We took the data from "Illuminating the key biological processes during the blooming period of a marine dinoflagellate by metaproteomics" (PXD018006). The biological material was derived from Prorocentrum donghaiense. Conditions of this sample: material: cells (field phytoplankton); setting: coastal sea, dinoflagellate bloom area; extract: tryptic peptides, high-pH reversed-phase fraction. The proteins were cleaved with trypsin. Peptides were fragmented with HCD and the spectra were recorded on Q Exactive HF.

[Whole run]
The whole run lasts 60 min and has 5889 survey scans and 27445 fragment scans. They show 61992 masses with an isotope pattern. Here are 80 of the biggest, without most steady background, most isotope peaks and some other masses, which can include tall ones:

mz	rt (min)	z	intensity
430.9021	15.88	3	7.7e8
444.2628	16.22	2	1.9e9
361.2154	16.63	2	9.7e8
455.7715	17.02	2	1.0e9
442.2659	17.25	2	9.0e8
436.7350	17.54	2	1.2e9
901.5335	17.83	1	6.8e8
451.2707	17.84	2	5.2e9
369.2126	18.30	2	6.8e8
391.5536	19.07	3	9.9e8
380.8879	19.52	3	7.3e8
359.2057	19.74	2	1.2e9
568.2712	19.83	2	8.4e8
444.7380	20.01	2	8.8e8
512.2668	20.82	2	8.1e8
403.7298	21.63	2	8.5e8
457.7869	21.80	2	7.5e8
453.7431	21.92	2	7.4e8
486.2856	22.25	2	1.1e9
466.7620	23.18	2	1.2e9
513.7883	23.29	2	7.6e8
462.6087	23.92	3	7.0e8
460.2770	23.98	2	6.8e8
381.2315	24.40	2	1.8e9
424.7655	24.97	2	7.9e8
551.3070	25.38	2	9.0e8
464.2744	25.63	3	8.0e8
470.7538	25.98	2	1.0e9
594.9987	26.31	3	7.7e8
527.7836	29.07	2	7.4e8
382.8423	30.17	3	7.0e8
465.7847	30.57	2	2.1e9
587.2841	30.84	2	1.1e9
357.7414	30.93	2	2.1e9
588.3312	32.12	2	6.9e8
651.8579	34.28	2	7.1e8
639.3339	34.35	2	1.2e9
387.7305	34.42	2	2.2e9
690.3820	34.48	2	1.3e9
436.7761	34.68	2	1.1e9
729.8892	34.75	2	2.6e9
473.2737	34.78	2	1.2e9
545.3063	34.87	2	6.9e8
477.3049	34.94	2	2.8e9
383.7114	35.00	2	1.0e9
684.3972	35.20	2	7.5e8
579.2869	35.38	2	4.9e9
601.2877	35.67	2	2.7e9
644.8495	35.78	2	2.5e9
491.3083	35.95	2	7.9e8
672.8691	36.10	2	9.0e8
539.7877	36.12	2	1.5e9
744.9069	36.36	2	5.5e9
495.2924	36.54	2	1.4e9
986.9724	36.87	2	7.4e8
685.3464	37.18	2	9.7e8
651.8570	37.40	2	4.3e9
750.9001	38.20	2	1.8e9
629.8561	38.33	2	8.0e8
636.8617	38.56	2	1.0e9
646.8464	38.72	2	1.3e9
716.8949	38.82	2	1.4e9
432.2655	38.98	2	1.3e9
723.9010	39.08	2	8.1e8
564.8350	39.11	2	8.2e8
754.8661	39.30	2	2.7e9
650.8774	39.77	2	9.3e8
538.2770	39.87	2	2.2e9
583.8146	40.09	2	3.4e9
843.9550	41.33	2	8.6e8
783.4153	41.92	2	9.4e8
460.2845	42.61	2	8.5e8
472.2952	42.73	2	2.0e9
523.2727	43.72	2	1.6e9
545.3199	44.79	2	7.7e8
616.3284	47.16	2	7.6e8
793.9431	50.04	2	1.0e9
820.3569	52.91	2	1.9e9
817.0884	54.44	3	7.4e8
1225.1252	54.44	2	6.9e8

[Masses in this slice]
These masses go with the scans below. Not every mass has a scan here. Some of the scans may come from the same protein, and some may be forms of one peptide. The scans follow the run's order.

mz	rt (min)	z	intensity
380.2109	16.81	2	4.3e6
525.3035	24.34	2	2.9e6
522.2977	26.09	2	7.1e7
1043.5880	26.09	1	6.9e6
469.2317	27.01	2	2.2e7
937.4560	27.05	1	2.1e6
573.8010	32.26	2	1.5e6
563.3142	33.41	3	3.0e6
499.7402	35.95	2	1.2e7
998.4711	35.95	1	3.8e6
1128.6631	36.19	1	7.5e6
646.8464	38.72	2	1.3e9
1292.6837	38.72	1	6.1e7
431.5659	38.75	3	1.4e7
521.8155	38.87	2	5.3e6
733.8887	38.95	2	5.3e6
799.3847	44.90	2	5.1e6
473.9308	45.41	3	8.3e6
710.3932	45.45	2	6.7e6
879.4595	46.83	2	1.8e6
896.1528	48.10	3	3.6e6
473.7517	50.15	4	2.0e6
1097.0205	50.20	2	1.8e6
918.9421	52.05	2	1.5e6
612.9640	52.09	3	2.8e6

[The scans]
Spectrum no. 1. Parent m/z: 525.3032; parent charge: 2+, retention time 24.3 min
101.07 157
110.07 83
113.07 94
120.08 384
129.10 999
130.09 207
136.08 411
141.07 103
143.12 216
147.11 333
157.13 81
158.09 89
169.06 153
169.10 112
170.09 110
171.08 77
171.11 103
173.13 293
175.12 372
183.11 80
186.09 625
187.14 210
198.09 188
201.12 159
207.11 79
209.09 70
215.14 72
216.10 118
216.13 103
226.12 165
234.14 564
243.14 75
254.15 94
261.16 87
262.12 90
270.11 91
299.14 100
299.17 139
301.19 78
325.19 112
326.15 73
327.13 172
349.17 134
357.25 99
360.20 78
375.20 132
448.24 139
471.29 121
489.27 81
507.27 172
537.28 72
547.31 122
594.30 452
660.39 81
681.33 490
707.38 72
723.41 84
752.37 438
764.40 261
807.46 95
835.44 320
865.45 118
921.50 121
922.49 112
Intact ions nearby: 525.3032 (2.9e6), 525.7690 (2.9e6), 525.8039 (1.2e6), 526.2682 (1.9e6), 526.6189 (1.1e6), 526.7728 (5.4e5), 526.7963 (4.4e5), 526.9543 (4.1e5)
Possible peptides: {"KNFLVVDSK": 0.99}
Source protein: V-type proton ATPase subunit F (PCOR1329_LOCUS11394, A0ABN9QI36, Prorocentrum cordatum)
Ion assignments: {"y1-H2O": 129.10, "y2": 234.14, "immonium F": 120.08, "y1": 147.11, "y1-NH3": 130.09, "b2-NH3": 226.12, "y4": 448.24, "y3": 349.17, "internal NFL": 375.20, "y5": 547.31, "y8": 921.50, "y2-H2O": 216.13, "y7": 807.46, "y6": 660.39, "b2": 243.14}

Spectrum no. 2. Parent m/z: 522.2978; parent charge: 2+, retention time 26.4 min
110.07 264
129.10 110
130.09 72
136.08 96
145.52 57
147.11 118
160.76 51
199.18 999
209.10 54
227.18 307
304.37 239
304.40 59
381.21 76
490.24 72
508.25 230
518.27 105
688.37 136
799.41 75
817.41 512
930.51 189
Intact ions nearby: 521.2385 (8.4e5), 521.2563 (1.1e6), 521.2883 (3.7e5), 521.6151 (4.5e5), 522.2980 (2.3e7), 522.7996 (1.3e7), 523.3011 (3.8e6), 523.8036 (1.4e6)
Possible peptides: {"ILEGLHAYK": 0.99}
Source protein: Uncharacterized protein (PCOR1329_LOCUS6440, A0ABN9PYR0, Prorocentrum cordatum)
Ion assignments: {"a2": 199.18, "y7": 817.41, "b2": 227.18, "immonium H": 110.07, "y8": 930.51, "y6": 688.37, "y1": 147.11, "y1-H2O": 129.10, "y4": 518.27, "immonium Y": 136.08, "y3": 381.21, "y7-H2O": 799.41, "y1-NH3": 130.09, "internal HA": 209.10}

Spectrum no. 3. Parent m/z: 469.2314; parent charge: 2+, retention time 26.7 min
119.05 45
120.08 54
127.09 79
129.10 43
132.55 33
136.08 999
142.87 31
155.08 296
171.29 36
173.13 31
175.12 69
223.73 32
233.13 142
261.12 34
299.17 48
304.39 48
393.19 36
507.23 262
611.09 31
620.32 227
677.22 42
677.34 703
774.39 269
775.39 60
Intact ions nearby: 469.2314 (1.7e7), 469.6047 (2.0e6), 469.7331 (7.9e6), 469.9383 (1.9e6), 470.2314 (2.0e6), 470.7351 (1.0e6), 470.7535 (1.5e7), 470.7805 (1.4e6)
Possible peptides: {"YPGLNMSR": 0.99}
Source protein: PPM-type phosphatase domain-containing protein (PCOR1329_LOCUS6785, A0ABN9Q3P3, Prorocentrum cordatum)
Ion assignments: {"immonium Y": 136.08, "y6": 677.34, "internal PG": 155.08, "y7": 774.39, "y4": 507.23, "y5": 620.32, "a2": 233.13, "internal PG-CO": 127.09, "y1": 175.12, "y3": 393.19, "b2": 261.12}

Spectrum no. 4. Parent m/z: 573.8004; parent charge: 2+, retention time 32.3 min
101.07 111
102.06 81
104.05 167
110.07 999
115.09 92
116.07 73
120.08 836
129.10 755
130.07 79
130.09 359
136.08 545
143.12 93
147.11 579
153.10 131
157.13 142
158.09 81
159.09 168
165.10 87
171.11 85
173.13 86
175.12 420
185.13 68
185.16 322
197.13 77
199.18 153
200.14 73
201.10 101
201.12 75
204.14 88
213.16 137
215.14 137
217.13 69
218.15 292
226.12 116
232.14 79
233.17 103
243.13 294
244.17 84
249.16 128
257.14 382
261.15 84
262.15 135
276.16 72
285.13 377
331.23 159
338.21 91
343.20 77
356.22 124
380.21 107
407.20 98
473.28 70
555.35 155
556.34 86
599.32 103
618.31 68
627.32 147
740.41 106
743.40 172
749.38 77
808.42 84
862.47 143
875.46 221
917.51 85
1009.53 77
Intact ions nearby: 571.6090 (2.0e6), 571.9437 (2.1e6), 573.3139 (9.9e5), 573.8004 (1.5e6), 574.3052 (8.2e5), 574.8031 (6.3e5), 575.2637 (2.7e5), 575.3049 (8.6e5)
Possible peptides: {"HFLSAALMEK": 0.99}
Source protein: CRAL-TRIO domain-containing protein (PCOR1329_LOCUS45293, A0ABN9U6E5, Prorocentrum cordatum)
Ion assignments: {"immonium H": 110.07, "immonium F": 120.08, "y1-H2O": 129.10, "y1": 147.11, "a2": 257.14, "b2": 285.13, "y1-NH3": 130.09, "immonium M": 104.05, "b6": 627.32, "y8": 862.47, "b3-H2O": 380.21, "b7": 740.41, "y3": 407.20, "immonium E": 102.06, "internal LSAA": 343.20, "y9": 1009.53, "y7": 749.38, "y2": 276.16}

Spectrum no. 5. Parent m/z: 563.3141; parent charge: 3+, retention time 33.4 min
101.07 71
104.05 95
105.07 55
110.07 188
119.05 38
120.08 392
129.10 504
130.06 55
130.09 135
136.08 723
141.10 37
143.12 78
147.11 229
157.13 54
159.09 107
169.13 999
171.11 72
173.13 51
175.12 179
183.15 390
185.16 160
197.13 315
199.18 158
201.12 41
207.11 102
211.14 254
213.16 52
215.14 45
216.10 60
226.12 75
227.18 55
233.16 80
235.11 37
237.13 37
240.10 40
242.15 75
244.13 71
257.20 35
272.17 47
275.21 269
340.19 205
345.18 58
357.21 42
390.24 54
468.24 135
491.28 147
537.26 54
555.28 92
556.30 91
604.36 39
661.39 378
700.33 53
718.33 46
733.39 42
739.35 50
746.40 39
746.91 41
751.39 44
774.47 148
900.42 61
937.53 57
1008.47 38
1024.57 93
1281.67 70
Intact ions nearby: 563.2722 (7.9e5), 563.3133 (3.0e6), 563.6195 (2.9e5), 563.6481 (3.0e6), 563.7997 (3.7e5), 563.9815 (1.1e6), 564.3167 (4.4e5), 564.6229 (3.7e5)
Possible peptides: {"PVPLEQSYIGITDKK": 0.99}
Source protein: Uncharacterized protein (PCOR1329_LOCUS83561, A0ABN9YCA1, Prorocentrum cordatum)
Ion assignments: {"a2": 169.13, "immonium Y": 136.08, "y1-H2O": 129.10, "internal PL-CO": 183.15, "y6": 661.39, "b2": 197.13, "y2": 275.21, "internal PL": 211.14, "y1": 147.11, "internal PLE": 340.19, "y7": 774.47, "y4": 491.28, "internal PLEQ": 468.24, "y1-NH3": 130.09, "y9": 1024.57, "internal PLEQS": 555.28, "internal IG-CO": 143.12, "internal IG": 171.11, "immonium Q": 101.07, "internal DK": 244.13, "y11": 1281.67, "internal QS": 216.10, "internal TDK": 345.18, "y8": 937.53, "y3": 390.24, "internal IT": 215.14, "b7": 751.39, "b7-H2O": 733.39, "y13^2+ iso1": 746.91, "y5": 604.36, "y13^2+": 746.40, "y2-H2O": 257.20}

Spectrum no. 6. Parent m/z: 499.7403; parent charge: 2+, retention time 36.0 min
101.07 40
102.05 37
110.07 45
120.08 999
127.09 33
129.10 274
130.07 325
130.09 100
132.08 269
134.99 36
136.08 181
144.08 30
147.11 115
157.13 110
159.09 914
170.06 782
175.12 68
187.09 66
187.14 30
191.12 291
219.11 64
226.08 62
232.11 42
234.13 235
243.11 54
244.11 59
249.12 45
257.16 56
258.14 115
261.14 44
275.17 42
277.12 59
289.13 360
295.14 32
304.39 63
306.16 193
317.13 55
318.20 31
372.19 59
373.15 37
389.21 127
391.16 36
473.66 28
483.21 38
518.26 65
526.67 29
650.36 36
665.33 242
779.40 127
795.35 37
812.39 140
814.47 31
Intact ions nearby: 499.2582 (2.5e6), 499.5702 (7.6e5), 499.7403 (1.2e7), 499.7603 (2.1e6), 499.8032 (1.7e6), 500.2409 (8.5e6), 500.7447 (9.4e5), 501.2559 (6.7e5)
Possible peptides: {"WFFENQK": 0.99}
Source protein: Dynamin GTPase domain-containing protein (PCOR1329_LOCUS55112, A0ABN9V8X9, Prorocentrum cordatum)
Ion assignments: {"immonium F": 120.08, "immonium W": 159.09, "y1-H2O": 129.10, "y5": 665.33, "a2": 306.16, "y6": 812.39, "y3": 389.21, "y1": 147.11, "y2-NH3": 258.14, "y1-NH3": 130.09, "y4": 518.26, "internal FE": 277.12, "y3-NH3": 372.19, "y2-H2O": 257.16, "internal NQ": 243.11, "internal FE-CO": 249.12, "y2": 275.17, "immonium Q": 101.07, "internal FEN-H2O": 373.15, "immonium E": 102.05, "internal FEN": 391.16, "internal FF": 295.14}

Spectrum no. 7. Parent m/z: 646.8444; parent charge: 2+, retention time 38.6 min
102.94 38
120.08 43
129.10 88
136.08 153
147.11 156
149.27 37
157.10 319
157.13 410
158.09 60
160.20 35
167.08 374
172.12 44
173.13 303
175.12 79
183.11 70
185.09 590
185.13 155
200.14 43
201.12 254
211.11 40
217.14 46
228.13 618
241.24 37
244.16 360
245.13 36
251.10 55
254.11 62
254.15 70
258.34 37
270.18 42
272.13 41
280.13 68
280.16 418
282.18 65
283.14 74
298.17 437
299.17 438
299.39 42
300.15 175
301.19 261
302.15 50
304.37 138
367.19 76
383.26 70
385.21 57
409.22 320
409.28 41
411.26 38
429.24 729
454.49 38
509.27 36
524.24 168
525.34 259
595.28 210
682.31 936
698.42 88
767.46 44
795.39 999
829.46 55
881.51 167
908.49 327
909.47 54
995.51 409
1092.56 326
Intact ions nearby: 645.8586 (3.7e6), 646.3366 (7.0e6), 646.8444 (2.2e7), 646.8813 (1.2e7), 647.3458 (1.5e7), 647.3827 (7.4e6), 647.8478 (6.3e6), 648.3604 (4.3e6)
Possible peptides: {"ISPSILSADFSR": 0.99}
Source protein: ribulose-phosphate 3-epimerase (PCOR1329_LOCUS3446, A0ABN9PRF4, Prorocentrum cordatum)
Ion assignments: {"y7": 795.39, "y6": 682.31, "internal SP": 185.09, "b3": 298.17, "b3-H2O": 280.16, "y9": 995.51, "internal SP-H2O": 167.08, "y8": 908.49, "y10": 1092.56, "y3": 409.22, "internal SP-CO": 157.10, "a2": 173.13, "b2": 201.12, "y5": 595.28, "y4": 524.24, "y1": 175.12, "b4-H2O": 367.19, "b2-H2O": 183.11, "internal SPS-H2O": 254.11, "y1-NH3": 158.09, "b4": 385.21, "immonium F": 120.08, "a3": 270.18, "internal SPS": 272.13, "y2-NH3": 245.13}
Likely interfering peptide: INALNLEPALPK, charge 2, m/z 646.88; its peaks: y1 147.11, b2 228.13, y2 244.16, b3 299.17, y5 525.34, y7 767.46, y8 881.51

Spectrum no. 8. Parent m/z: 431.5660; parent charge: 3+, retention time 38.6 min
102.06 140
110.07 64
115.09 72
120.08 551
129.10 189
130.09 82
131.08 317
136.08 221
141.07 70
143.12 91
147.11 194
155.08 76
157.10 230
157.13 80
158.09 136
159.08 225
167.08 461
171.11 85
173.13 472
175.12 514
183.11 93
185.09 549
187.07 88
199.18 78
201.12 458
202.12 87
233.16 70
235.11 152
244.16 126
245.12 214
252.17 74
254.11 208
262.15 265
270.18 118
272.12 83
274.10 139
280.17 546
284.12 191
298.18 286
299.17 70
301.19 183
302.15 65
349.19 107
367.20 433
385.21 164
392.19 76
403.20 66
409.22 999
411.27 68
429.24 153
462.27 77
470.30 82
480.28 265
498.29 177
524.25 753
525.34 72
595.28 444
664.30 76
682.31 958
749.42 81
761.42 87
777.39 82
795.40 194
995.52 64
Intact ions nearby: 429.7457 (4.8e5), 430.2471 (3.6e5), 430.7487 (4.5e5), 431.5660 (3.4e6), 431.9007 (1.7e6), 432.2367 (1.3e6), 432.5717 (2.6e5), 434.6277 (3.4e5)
The same neutral mass as scan 7, at another charge and at about the same time. Recurring here: scan 7's b4, y1, y3, y4, y5, y6, y7 and y9.
Possible peptides: {"ISPSILSADFSR": 0.99}
Source protein: ribulose-phosphate 3-epimerase (PCOR1329_LOCUS3446, A0ABN9PRF4, Prorocentrum cordatum)
Ion assignments: {"y3": 409.22, "y6": 682.31, "y4": 524.25, "immonium F": 120.08, "internal SP": 185.09, "b3-H2O": 280.17, "y1": 175.12, "a2": 173.13, "internal SP-H2O": 167.08, "b2": 201.12, "y5": 595.28, "b4-H2O": 367.20, "internal SA-CO": 131.08, "b3": 298.18, "b5-H2O": 480.28, "y2": 262.15, "internal SP-CO": 157.10, "internal SA": 159.08, "y2-NH3": 245.12, "y4-NH3^2+": 254.11, "y7": 795.40, "b5": 498.29, "b4": 385.21, "internal FS": 235.11, "internal SAD": 274.10, "y1-NH3": 158.09, "a3": 270.18, "b2-H2O": 183.11, "internal AD": 187.07, "internal SPS": 272.12, "a5": 470.30, "y7-H2O": 777.39, "y3-NH3": 392.19, "y6-H2O": 664.30, "internal SA-H2O": 141.07, "y9": 995.52}

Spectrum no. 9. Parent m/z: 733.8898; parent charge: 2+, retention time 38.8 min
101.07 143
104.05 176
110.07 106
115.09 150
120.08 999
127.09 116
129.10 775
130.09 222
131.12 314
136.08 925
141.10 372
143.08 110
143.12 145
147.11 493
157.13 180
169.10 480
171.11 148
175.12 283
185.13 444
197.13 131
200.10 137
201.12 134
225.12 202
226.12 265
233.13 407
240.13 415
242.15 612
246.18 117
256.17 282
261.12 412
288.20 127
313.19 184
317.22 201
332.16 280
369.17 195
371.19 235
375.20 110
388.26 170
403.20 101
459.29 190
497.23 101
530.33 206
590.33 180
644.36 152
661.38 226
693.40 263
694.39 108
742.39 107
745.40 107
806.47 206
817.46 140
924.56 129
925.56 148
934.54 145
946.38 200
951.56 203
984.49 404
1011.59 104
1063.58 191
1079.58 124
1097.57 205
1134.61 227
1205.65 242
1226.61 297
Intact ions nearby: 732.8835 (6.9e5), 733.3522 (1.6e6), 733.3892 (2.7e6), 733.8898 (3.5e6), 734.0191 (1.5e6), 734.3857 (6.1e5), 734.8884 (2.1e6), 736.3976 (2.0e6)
Possible peptides: {"YPAAEQLYAAAGLK isolated at M+1": 0.99}
Source protein: Uncharacterized protein (PCOR1329_LOCUS83561, A0ABN9YCA1, Prorocentrum cordatum)
Ion assignments: {"immonium Y": 136.08, "y1-H2O": 129.10, "internal AGL": 242.15, "y1": 147.11, "internal PAA": 240.13, "b2": 261.12, "a2": 233.13, "b3": 332.16, "y7": 693.40, "y12": 1205.65, "internal EQL": 371.19, "y11": 1134.61, "y1-NH3": 130.09, "y8": 806.47, "y6": 530.33, "y3": 317.22, "internal PAAE": 369.17, "y10": 1063.58, "y5": 459.29, "internal AAGL": 313.19, "y4": 388.26, "y9": 934.54, "immonium Q": 101.07, "internal AAG": 200.10, "a4": 375.20, "b4": 403.20, "internal PAAEQ": 497.23}

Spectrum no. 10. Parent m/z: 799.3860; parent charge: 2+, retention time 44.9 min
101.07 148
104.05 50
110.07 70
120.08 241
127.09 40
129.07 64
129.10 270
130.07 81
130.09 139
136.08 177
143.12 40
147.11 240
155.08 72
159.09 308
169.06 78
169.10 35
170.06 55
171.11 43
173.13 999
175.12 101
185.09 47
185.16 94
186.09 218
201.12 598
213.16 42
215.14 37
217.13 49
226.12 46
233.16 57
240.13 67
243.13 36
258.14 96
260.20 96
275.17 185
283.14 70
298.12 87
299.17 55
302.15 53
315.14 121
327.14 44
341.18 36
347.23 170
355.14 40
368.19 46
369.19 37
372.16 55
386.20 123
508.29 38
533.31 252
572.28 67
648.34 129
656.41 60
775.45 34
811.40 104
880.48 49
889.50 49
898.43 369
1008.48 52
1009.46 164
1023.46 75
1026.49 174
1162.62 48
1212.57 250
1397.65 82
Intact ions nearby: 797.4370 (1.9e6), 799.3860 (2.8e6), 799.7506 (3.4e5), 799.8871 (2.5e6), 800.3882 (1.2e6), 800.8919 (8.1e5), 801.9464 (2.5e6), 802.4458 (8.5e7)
Possible peptides: {"SLGQWQSYDWSIK": 0.99}
Source protein: Nucleotide-diphospho-sugar transferase domain-containing protein (PCOR1329_LOCUS67800, A0ABN9WLV0, Prorocentrum cordatum)
Ion assignments: {"a2": 173.13, "b2": 201.12, "y7": 898.43, "immonium W": 159.09, "y1-H2O": 129.10, "y4": 533.31, "y9": 1212.57, "y1": 147.11, "internal GQ": 186.09, "immonium Y": 136.08, "y8": 1026.49, "y3": 347.23, "y8-NH3": 1009.46, "immonium Q": 101.07, "y1-NH3": 130.09, "y5": 648.34, "b4": 386.20, "internal QW": 315.14, "y6": 811.40, "b3": 258.14, "y2": 260.20, "y11": 1397.65, "b3-H2O": 240.13, "b5": 572.28, "internal LGQ": 299.17, "y8-H2O": 1008.48, "b4-H2O": 368.19, "internal LG": 171.11, "internal LG-CO": 143.12}

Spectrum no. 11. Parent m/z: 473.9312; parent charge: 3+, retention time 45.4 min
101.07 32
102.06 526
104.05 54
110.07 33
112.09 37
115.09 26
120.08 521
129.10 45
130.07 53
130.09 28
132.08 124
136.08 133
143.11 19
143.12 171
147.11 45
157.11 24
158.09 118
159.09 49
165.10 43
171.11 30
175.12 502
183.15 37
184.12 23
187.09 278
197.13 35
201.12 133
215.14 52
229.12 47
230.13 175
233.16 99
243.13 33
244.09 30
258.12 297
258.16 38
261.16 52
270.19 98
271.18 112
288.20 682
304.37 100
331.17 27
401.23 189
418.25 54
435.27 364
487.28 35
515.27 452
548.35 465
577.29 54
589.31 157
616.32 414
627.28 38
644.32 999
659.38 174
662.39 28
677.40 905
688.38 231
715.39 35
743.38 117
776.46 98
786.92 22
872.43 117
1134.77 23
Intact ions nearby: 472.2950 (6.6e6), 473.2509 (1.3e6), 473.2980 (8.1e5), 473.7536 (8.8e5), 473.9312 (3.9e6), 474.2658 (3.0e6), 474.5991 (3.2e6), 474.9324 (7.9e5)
Possible peptides: {"RLMNEVEIFLR": 0.99}
Source protein: Dynamin GTPase domain-containing protein (PCOR1329_LOCUS55112, A0ABN9V8X9, Prorocentrum cordatum)
Ion assignments: {"b5": 644.32, "y5": 677.40, "y2": 288.20, "immonium E": 102.06, "immonium F": 120.08, "y1": 175.12, "y4": 548.35, "b4": 515.27, "a5": 616.32, "y3": 435.27, "b3": 401.23, "y5-H2O": 659.38, "internal EV-CO": 201.12, "y1-NH3": 158.09, "b6": 743.38, "b7": 872.43, "y2-NH3": 271.18, "internal IF-CO": 233.16, "b2": 270.19, "y6": 776.46, "immonium M": 104.05, "y3-NH3": 418.25, "internal EI-CO": 215.14, "internal IF": 261.16, "internal EV": 229.12, "immonium R-NH3": 112.09, "a4": 487.28, "a6": 715.39, "internal EI": 243.13, "internal NE": 244.09, "y1-H2O": 157.11}

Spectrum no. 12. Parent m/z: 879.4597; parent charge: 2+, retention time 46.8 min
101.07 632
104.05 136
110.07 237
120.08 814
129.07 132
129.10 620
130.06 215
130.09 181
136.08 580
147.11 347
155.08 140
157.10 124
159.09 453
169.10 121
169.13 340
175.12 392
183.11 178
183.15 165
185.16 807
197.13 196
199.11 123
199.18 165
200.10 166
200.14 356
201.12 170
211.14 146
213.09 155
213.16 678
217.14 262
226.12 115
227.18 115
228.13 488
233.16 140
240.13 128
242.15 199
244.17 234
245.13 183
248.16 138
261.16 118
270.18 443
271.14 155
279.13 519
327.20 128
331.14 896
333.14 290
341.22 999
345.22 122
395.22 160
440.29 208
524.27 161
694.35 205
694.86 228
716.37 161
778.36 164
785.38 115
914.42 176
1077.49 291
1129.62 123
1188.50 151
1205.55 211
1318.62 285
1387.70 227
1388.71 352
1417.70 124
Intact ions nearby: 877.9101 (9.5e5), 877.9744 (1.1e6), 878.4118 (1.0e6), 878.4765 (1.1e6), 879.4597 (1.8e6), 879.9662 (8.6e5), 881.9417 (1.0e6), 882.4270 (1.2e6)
Possible peptides: {"LVQVLQYENFEFTK": 0.99}
Source protein: Uncharacterized protein (PCOR1329_LOCUS83561, A0ABN9YCA1, Prorocentrum cordatum)
Ion assignments: {"b3": 341.22, "immonium F": 120.08, "a2": 185.16, "b2": 213.16, "immonium Q": 101.07, "y1-H2O": 129.10, "immonium Y": 136.08, "y1": 147.11, "y8": 1077.49, "y10": 1318.62, "y9": 1205.55, "b4": 440.29, "y1-NH3": 130.09, "y7": 914.42, "y4": 524.27, "y3": 395.22, "y9-NH3": 1188.50, "y2": 248.16, "internal VQV": 327.20, "y11": 1417.70, "y6": 785.38}

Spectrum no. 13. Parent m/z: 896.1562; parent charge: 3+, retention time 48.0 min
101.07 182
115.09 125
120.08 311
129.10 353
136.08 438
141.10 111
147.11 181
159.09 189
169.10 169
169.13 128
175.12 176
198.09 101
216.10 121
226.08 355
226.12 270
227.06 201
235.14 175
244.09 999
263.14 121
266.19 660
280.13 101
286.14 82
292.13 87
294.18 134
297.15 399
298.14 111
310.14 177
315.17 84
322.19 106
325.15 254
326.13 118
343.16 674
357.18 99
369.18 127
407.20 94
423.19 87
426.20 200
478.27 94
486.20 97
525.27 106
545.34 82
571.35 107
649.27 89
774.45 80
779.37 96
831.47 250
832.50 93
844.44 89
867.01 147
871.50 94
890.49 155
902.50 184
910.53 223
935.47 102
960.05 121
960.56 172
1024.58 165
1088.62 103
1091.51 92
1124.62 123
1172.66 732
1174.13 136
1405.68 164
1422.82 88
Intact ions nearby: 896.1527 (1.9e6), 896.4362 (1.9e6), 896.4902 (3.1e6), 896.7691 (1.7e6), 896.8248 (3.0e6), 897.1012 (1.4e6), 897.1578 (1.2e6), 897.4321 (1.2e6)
Possible peptides: {"QDVPEQAVSPGRPLEVLNSVVLSPR": 0.90}
Source protein: Uncharacterized protein (PCOR1329_LOCUS36482, A0ABN9T816, Prorocentrum cordatum)
Ion assignments: {"b2": 244.09, "y22^2+": 1172.66, "b3": 343.16, "b2-H2O": 226.08, "b3-H2O": 325.15, "y17^2+": 910.53, "b2-NH3": 227.06, "internal PEQA": 426.20, "a1": 101.07, "y1": 175.12, "y18^2+ iso1": 960.56, "parent-NH3^3+": 890.49, "y16^2+": 867.01, "y18^2+": 960.05, "a2": 216.10, "b3-NH3": 326.13, "y5": 571.35, "internal PEQAV": 525.27, "y8": 871.50, "b11-NH3": 1091.51, "y13": 1422.82, "b4-NH3": 423.19, "a3": 315.17}

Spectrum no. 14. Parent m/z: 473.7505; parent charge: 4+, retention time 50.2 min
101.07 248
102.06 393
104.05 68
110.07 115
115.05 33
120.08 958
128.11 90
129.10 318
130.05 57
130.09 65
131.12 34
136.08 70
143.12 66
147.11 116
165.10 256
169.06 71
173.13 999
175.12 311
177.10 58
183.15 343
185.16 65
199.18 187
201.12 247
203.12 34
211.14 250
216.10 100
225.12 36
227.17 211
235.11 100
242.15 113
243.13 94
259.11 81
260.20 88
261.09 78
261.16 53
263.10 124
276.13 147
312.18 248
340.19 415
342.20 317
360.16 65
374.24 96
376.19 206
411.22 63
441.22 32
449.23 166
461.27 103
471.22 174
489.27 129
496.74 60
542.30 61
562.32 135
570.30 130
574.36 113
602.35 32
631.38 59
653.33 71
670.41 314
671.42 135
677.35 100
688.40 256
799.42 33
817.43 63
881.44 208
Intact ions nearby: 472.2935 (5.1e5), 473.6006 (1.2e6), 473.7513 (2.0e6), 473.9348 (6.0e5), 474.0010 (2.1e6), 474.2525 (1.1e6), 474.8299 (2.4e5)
Possible peptides: {"TVPLEMVIQGFDIHHR": 0.90}
Source protein: Uncharacterized protein (PCOR1329_LOCUS83561, A0ABN9YCA1, Prorocentrum cordatum)
Ion assignments: {"a2": 173.13, "immonium F": 120.08, "internal PLE": 340.19, "immonium E": 102.06, "y1": 175.12, "immonium Q": 101.07, "y2": 312.18, "b2": 201.12, "y7": 881.44, "internal FDI": 376.19, "internal PLEM": 471.22, "y3": 449.23, "y4": 562.32, "internal PLEMV": 570.30, "immonium H": 110.07, "y5": 677.35, "b6-H2O": 653.33, "immonium M": 104.05, "internal EMV": 360.16, "y8-NH3^2+": 496.74, "y3^2+": 225.12, "y7^2+": 441.22}

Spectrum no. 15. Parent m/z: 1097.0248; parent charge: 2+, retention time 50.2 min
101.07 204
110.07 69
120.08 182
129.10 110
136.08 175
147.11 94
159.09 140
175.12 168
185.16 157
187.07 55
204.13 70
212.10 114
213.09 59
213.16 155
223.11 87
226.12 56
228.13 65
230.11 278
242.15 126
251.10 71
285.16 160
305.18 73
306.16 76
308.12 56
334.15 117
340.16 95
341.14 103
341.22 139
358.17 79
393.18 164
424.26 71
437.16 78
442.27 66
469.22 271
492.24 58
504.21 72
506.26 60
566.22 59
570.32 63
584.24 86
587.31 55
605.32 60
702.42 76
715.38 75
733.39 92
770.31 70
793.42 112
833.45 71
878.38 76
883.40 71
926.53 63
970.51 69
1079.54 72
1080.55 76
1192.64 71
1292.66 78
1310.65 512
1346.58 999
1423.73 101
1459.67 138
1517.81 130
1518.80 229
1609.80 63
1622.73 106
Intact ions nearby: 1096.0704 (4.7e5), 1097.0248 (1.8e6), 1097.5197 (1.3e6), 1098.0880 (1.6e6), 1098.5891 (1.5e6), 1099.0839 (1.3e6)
Possible peptides: {"VLQTQYIPQNEFFDYMR isolated at M+1": 0.99}
Source protein: Mannosyltransferase (PCOR1329_LOCUS31617, A0ABN9SQF6, Prorocentrum cordatum)
Ion assignments: {"y10": 1346.58, "y3": 469.22, "immonium Q": 101.07, "immonium F": 120.08, "immonium Y": 136.08, "y1": 175.12, "internal TQY": 393.18, "a2": 185.16, "b2": 213.16, "b3": 341.22, "y11": 1459.67, "y12": 1622.73, "internal PQN": 340.16, "b6": 733.39, "internal QTQ": 358.17, "y2": 306.16, "b6-H2O": 715.38, "b4-H2O": 424.26, "b4": 442.27, "b5": 570.32, "internal TQYI": 506.26}

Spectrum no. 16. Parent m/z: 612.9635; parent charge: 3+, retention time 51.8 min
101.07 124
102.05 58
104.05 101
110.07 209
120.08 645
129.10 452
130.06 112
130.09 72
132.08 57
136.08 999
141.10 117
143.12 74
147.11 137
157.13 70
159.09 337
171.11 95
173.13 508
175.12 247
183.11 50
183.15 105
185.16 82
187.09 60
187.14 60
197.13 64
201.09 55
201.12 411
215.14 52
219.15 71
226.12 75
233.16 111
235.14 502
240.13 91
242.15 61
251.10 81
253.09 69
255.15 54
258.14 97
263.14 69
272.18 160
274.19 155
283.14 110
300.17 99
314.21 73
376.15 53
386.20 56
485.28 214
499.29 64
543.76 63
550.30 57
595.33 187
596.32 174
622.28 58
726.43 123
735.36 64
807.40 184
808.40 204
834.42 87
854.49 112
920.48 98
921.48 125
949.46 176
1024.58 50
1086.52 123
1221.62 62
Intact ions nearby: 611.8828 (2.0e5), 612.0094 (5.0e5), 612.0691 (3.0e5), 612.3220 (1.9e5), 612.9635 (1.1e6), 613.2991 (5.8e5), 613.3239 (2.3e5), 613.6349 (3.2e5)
Possible peptides: {"YVDYPIHDVLQMMGR": 0.99}
Source protein: Uncharacterized protein (PCOR1329_LOCUS83561, A0ABN9YCA1, Prorocentrum cordatum)
Ion assignments: {"immonium Y": 136.08, "a2": 235.14, "y1": 175.12, "immonium H": 110.07, "y8": 949.46, "immonium Q": 101.07, "y9": 1086.52, "immonium M": 104.05, "b2": 263.14, "y6": 735.36, "y9^2+": 543.76, "y5": 622.28, "internal DYP": 376.15}

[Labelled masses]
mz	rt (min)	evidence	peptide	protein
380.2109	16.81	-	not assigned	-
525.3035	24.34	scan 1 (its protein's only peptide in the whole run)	KNFLVVDSK	V-type proton ATPase subunit F (A0ABN9QI36) (rests on one peptide)
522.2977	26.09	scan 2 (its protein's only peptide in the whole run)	ILEGLHAYK	Uncharacterized protein (A0ABN9PYR0) (rests on one peptide)
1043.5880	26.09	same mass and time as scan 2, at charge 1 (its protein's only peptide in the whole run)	ILEGLHAYK	Uncharacterized protein (A0ABN9PYR0) (rests on one peptide)
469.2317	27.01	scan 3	YPGLNMSR	PPM-type phosphatase domain-containing protein (A0ABN9Q3P3)
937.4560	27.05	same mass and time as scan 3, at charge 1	YPGLNMSR	PPM-type phosphatase domain-containing protein (A0ABN9Q3P3)
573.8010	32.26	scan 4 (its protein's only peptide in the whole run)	HFLSAALMEK	CRAL-TRIO domain-containing protein (A0ABN9U6E5) (rests on one peptide)
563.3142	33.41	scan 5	PVPLEQSYIGITDKK	Uncharacterized protein (A0ABN9YCA1)
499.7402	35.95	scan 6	WFFENQK	Dynamin GTPase domain-containing protein (A0ABN9V8X9)
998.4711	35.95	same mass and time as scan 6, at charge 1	WFFENQK	Dynamin GTPase domain-containing protein (A0ABN9V8X9)
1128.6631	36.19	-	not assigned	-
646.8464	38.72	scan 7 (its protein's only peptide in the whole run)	ISPSILSADFSR	ribulose-phosphate 3-epimerase (A0ABN9PRF4) (rests on one peptide)
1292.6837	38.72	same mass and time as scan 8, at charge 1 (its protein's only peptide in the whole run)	ISPSILSADFSR	ribulose-phosphate 3-epimerase (A0ABN9PRF4) (rests on one peptide)
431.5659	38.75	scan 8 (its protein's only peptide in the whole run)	ISPSILSADFSR	ribulose-phosphate 3-epimerase (A0ABN9PRF4) (rests on one peptide)
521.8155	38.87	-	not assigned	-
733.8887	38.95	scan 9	YPAAEQLYAAAGLK isolated at M+1	Uncharacterized protein (A0ABN9YCA1)
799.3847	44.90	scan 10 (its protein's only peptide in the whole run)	SLGQWQSYDWSIK	Nucleotide-diphospho-sugar transferase domain-containing protein (A0ABN9WLV0) (rests on one peptide)
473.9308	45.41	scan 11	RLMNEVEIFLR	Dynamin GTPase domain-containing protein (A0ABN9V8X9)
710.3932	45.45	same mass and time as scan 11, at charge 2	RLMNEVEIFLR	Dynamin GTPase domain-containing protein (A0ABN9V8X9)
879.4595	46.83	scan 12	LVQVLQYENFEFTK	Uncharacterized protein (A0ABN9YCA1)
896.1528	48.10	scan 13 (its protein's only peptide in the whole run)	QDVPEQAVSPGRPLEVLNSVVLSPR	Uncharacterized protein (A0ABN9T816) (rests on one peptide)
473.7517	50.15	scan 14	TVPLEMVIQGFDIHHR	Uncharacterized protein (A0ABN9YCA1)
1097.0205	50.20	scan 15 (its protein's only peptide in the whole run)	VLQTQYIPQNEFFDYMR isolated at M+1	Mannosyltransferase (A0ABN9SQF6) (rests on one peptide)
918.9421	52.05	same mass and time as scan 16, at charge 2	YVDYPIHDVLQMMGR	Uncharacterized protein (A0ABN9YCA1)
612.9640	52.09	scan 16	YVDYPIHDVLQMMGR	Uncharacterized protein (A0ABN9YCA1)

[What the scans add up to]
- Scans 5, 9, 12, 14 and 16: 5 peptides of Uncharacterized protein (PCOR1329_LOCUS83561, A0ABN9YCA1, Prorocentrum cordatum). These scans cover residues 324-337, 718-732, 1350-1363, 1558-1573 and 1714-1728 of its 2172 residues.
- Scans 6 and 11: 2 peptides of Dynamin GTPase domain-containing protein (PCOR1329_LOCUS55112, A0ABN9V8X9, Prorocentrum cordatum). These scans cover residues 980-990 and 1045-1051 of its 1279 residues.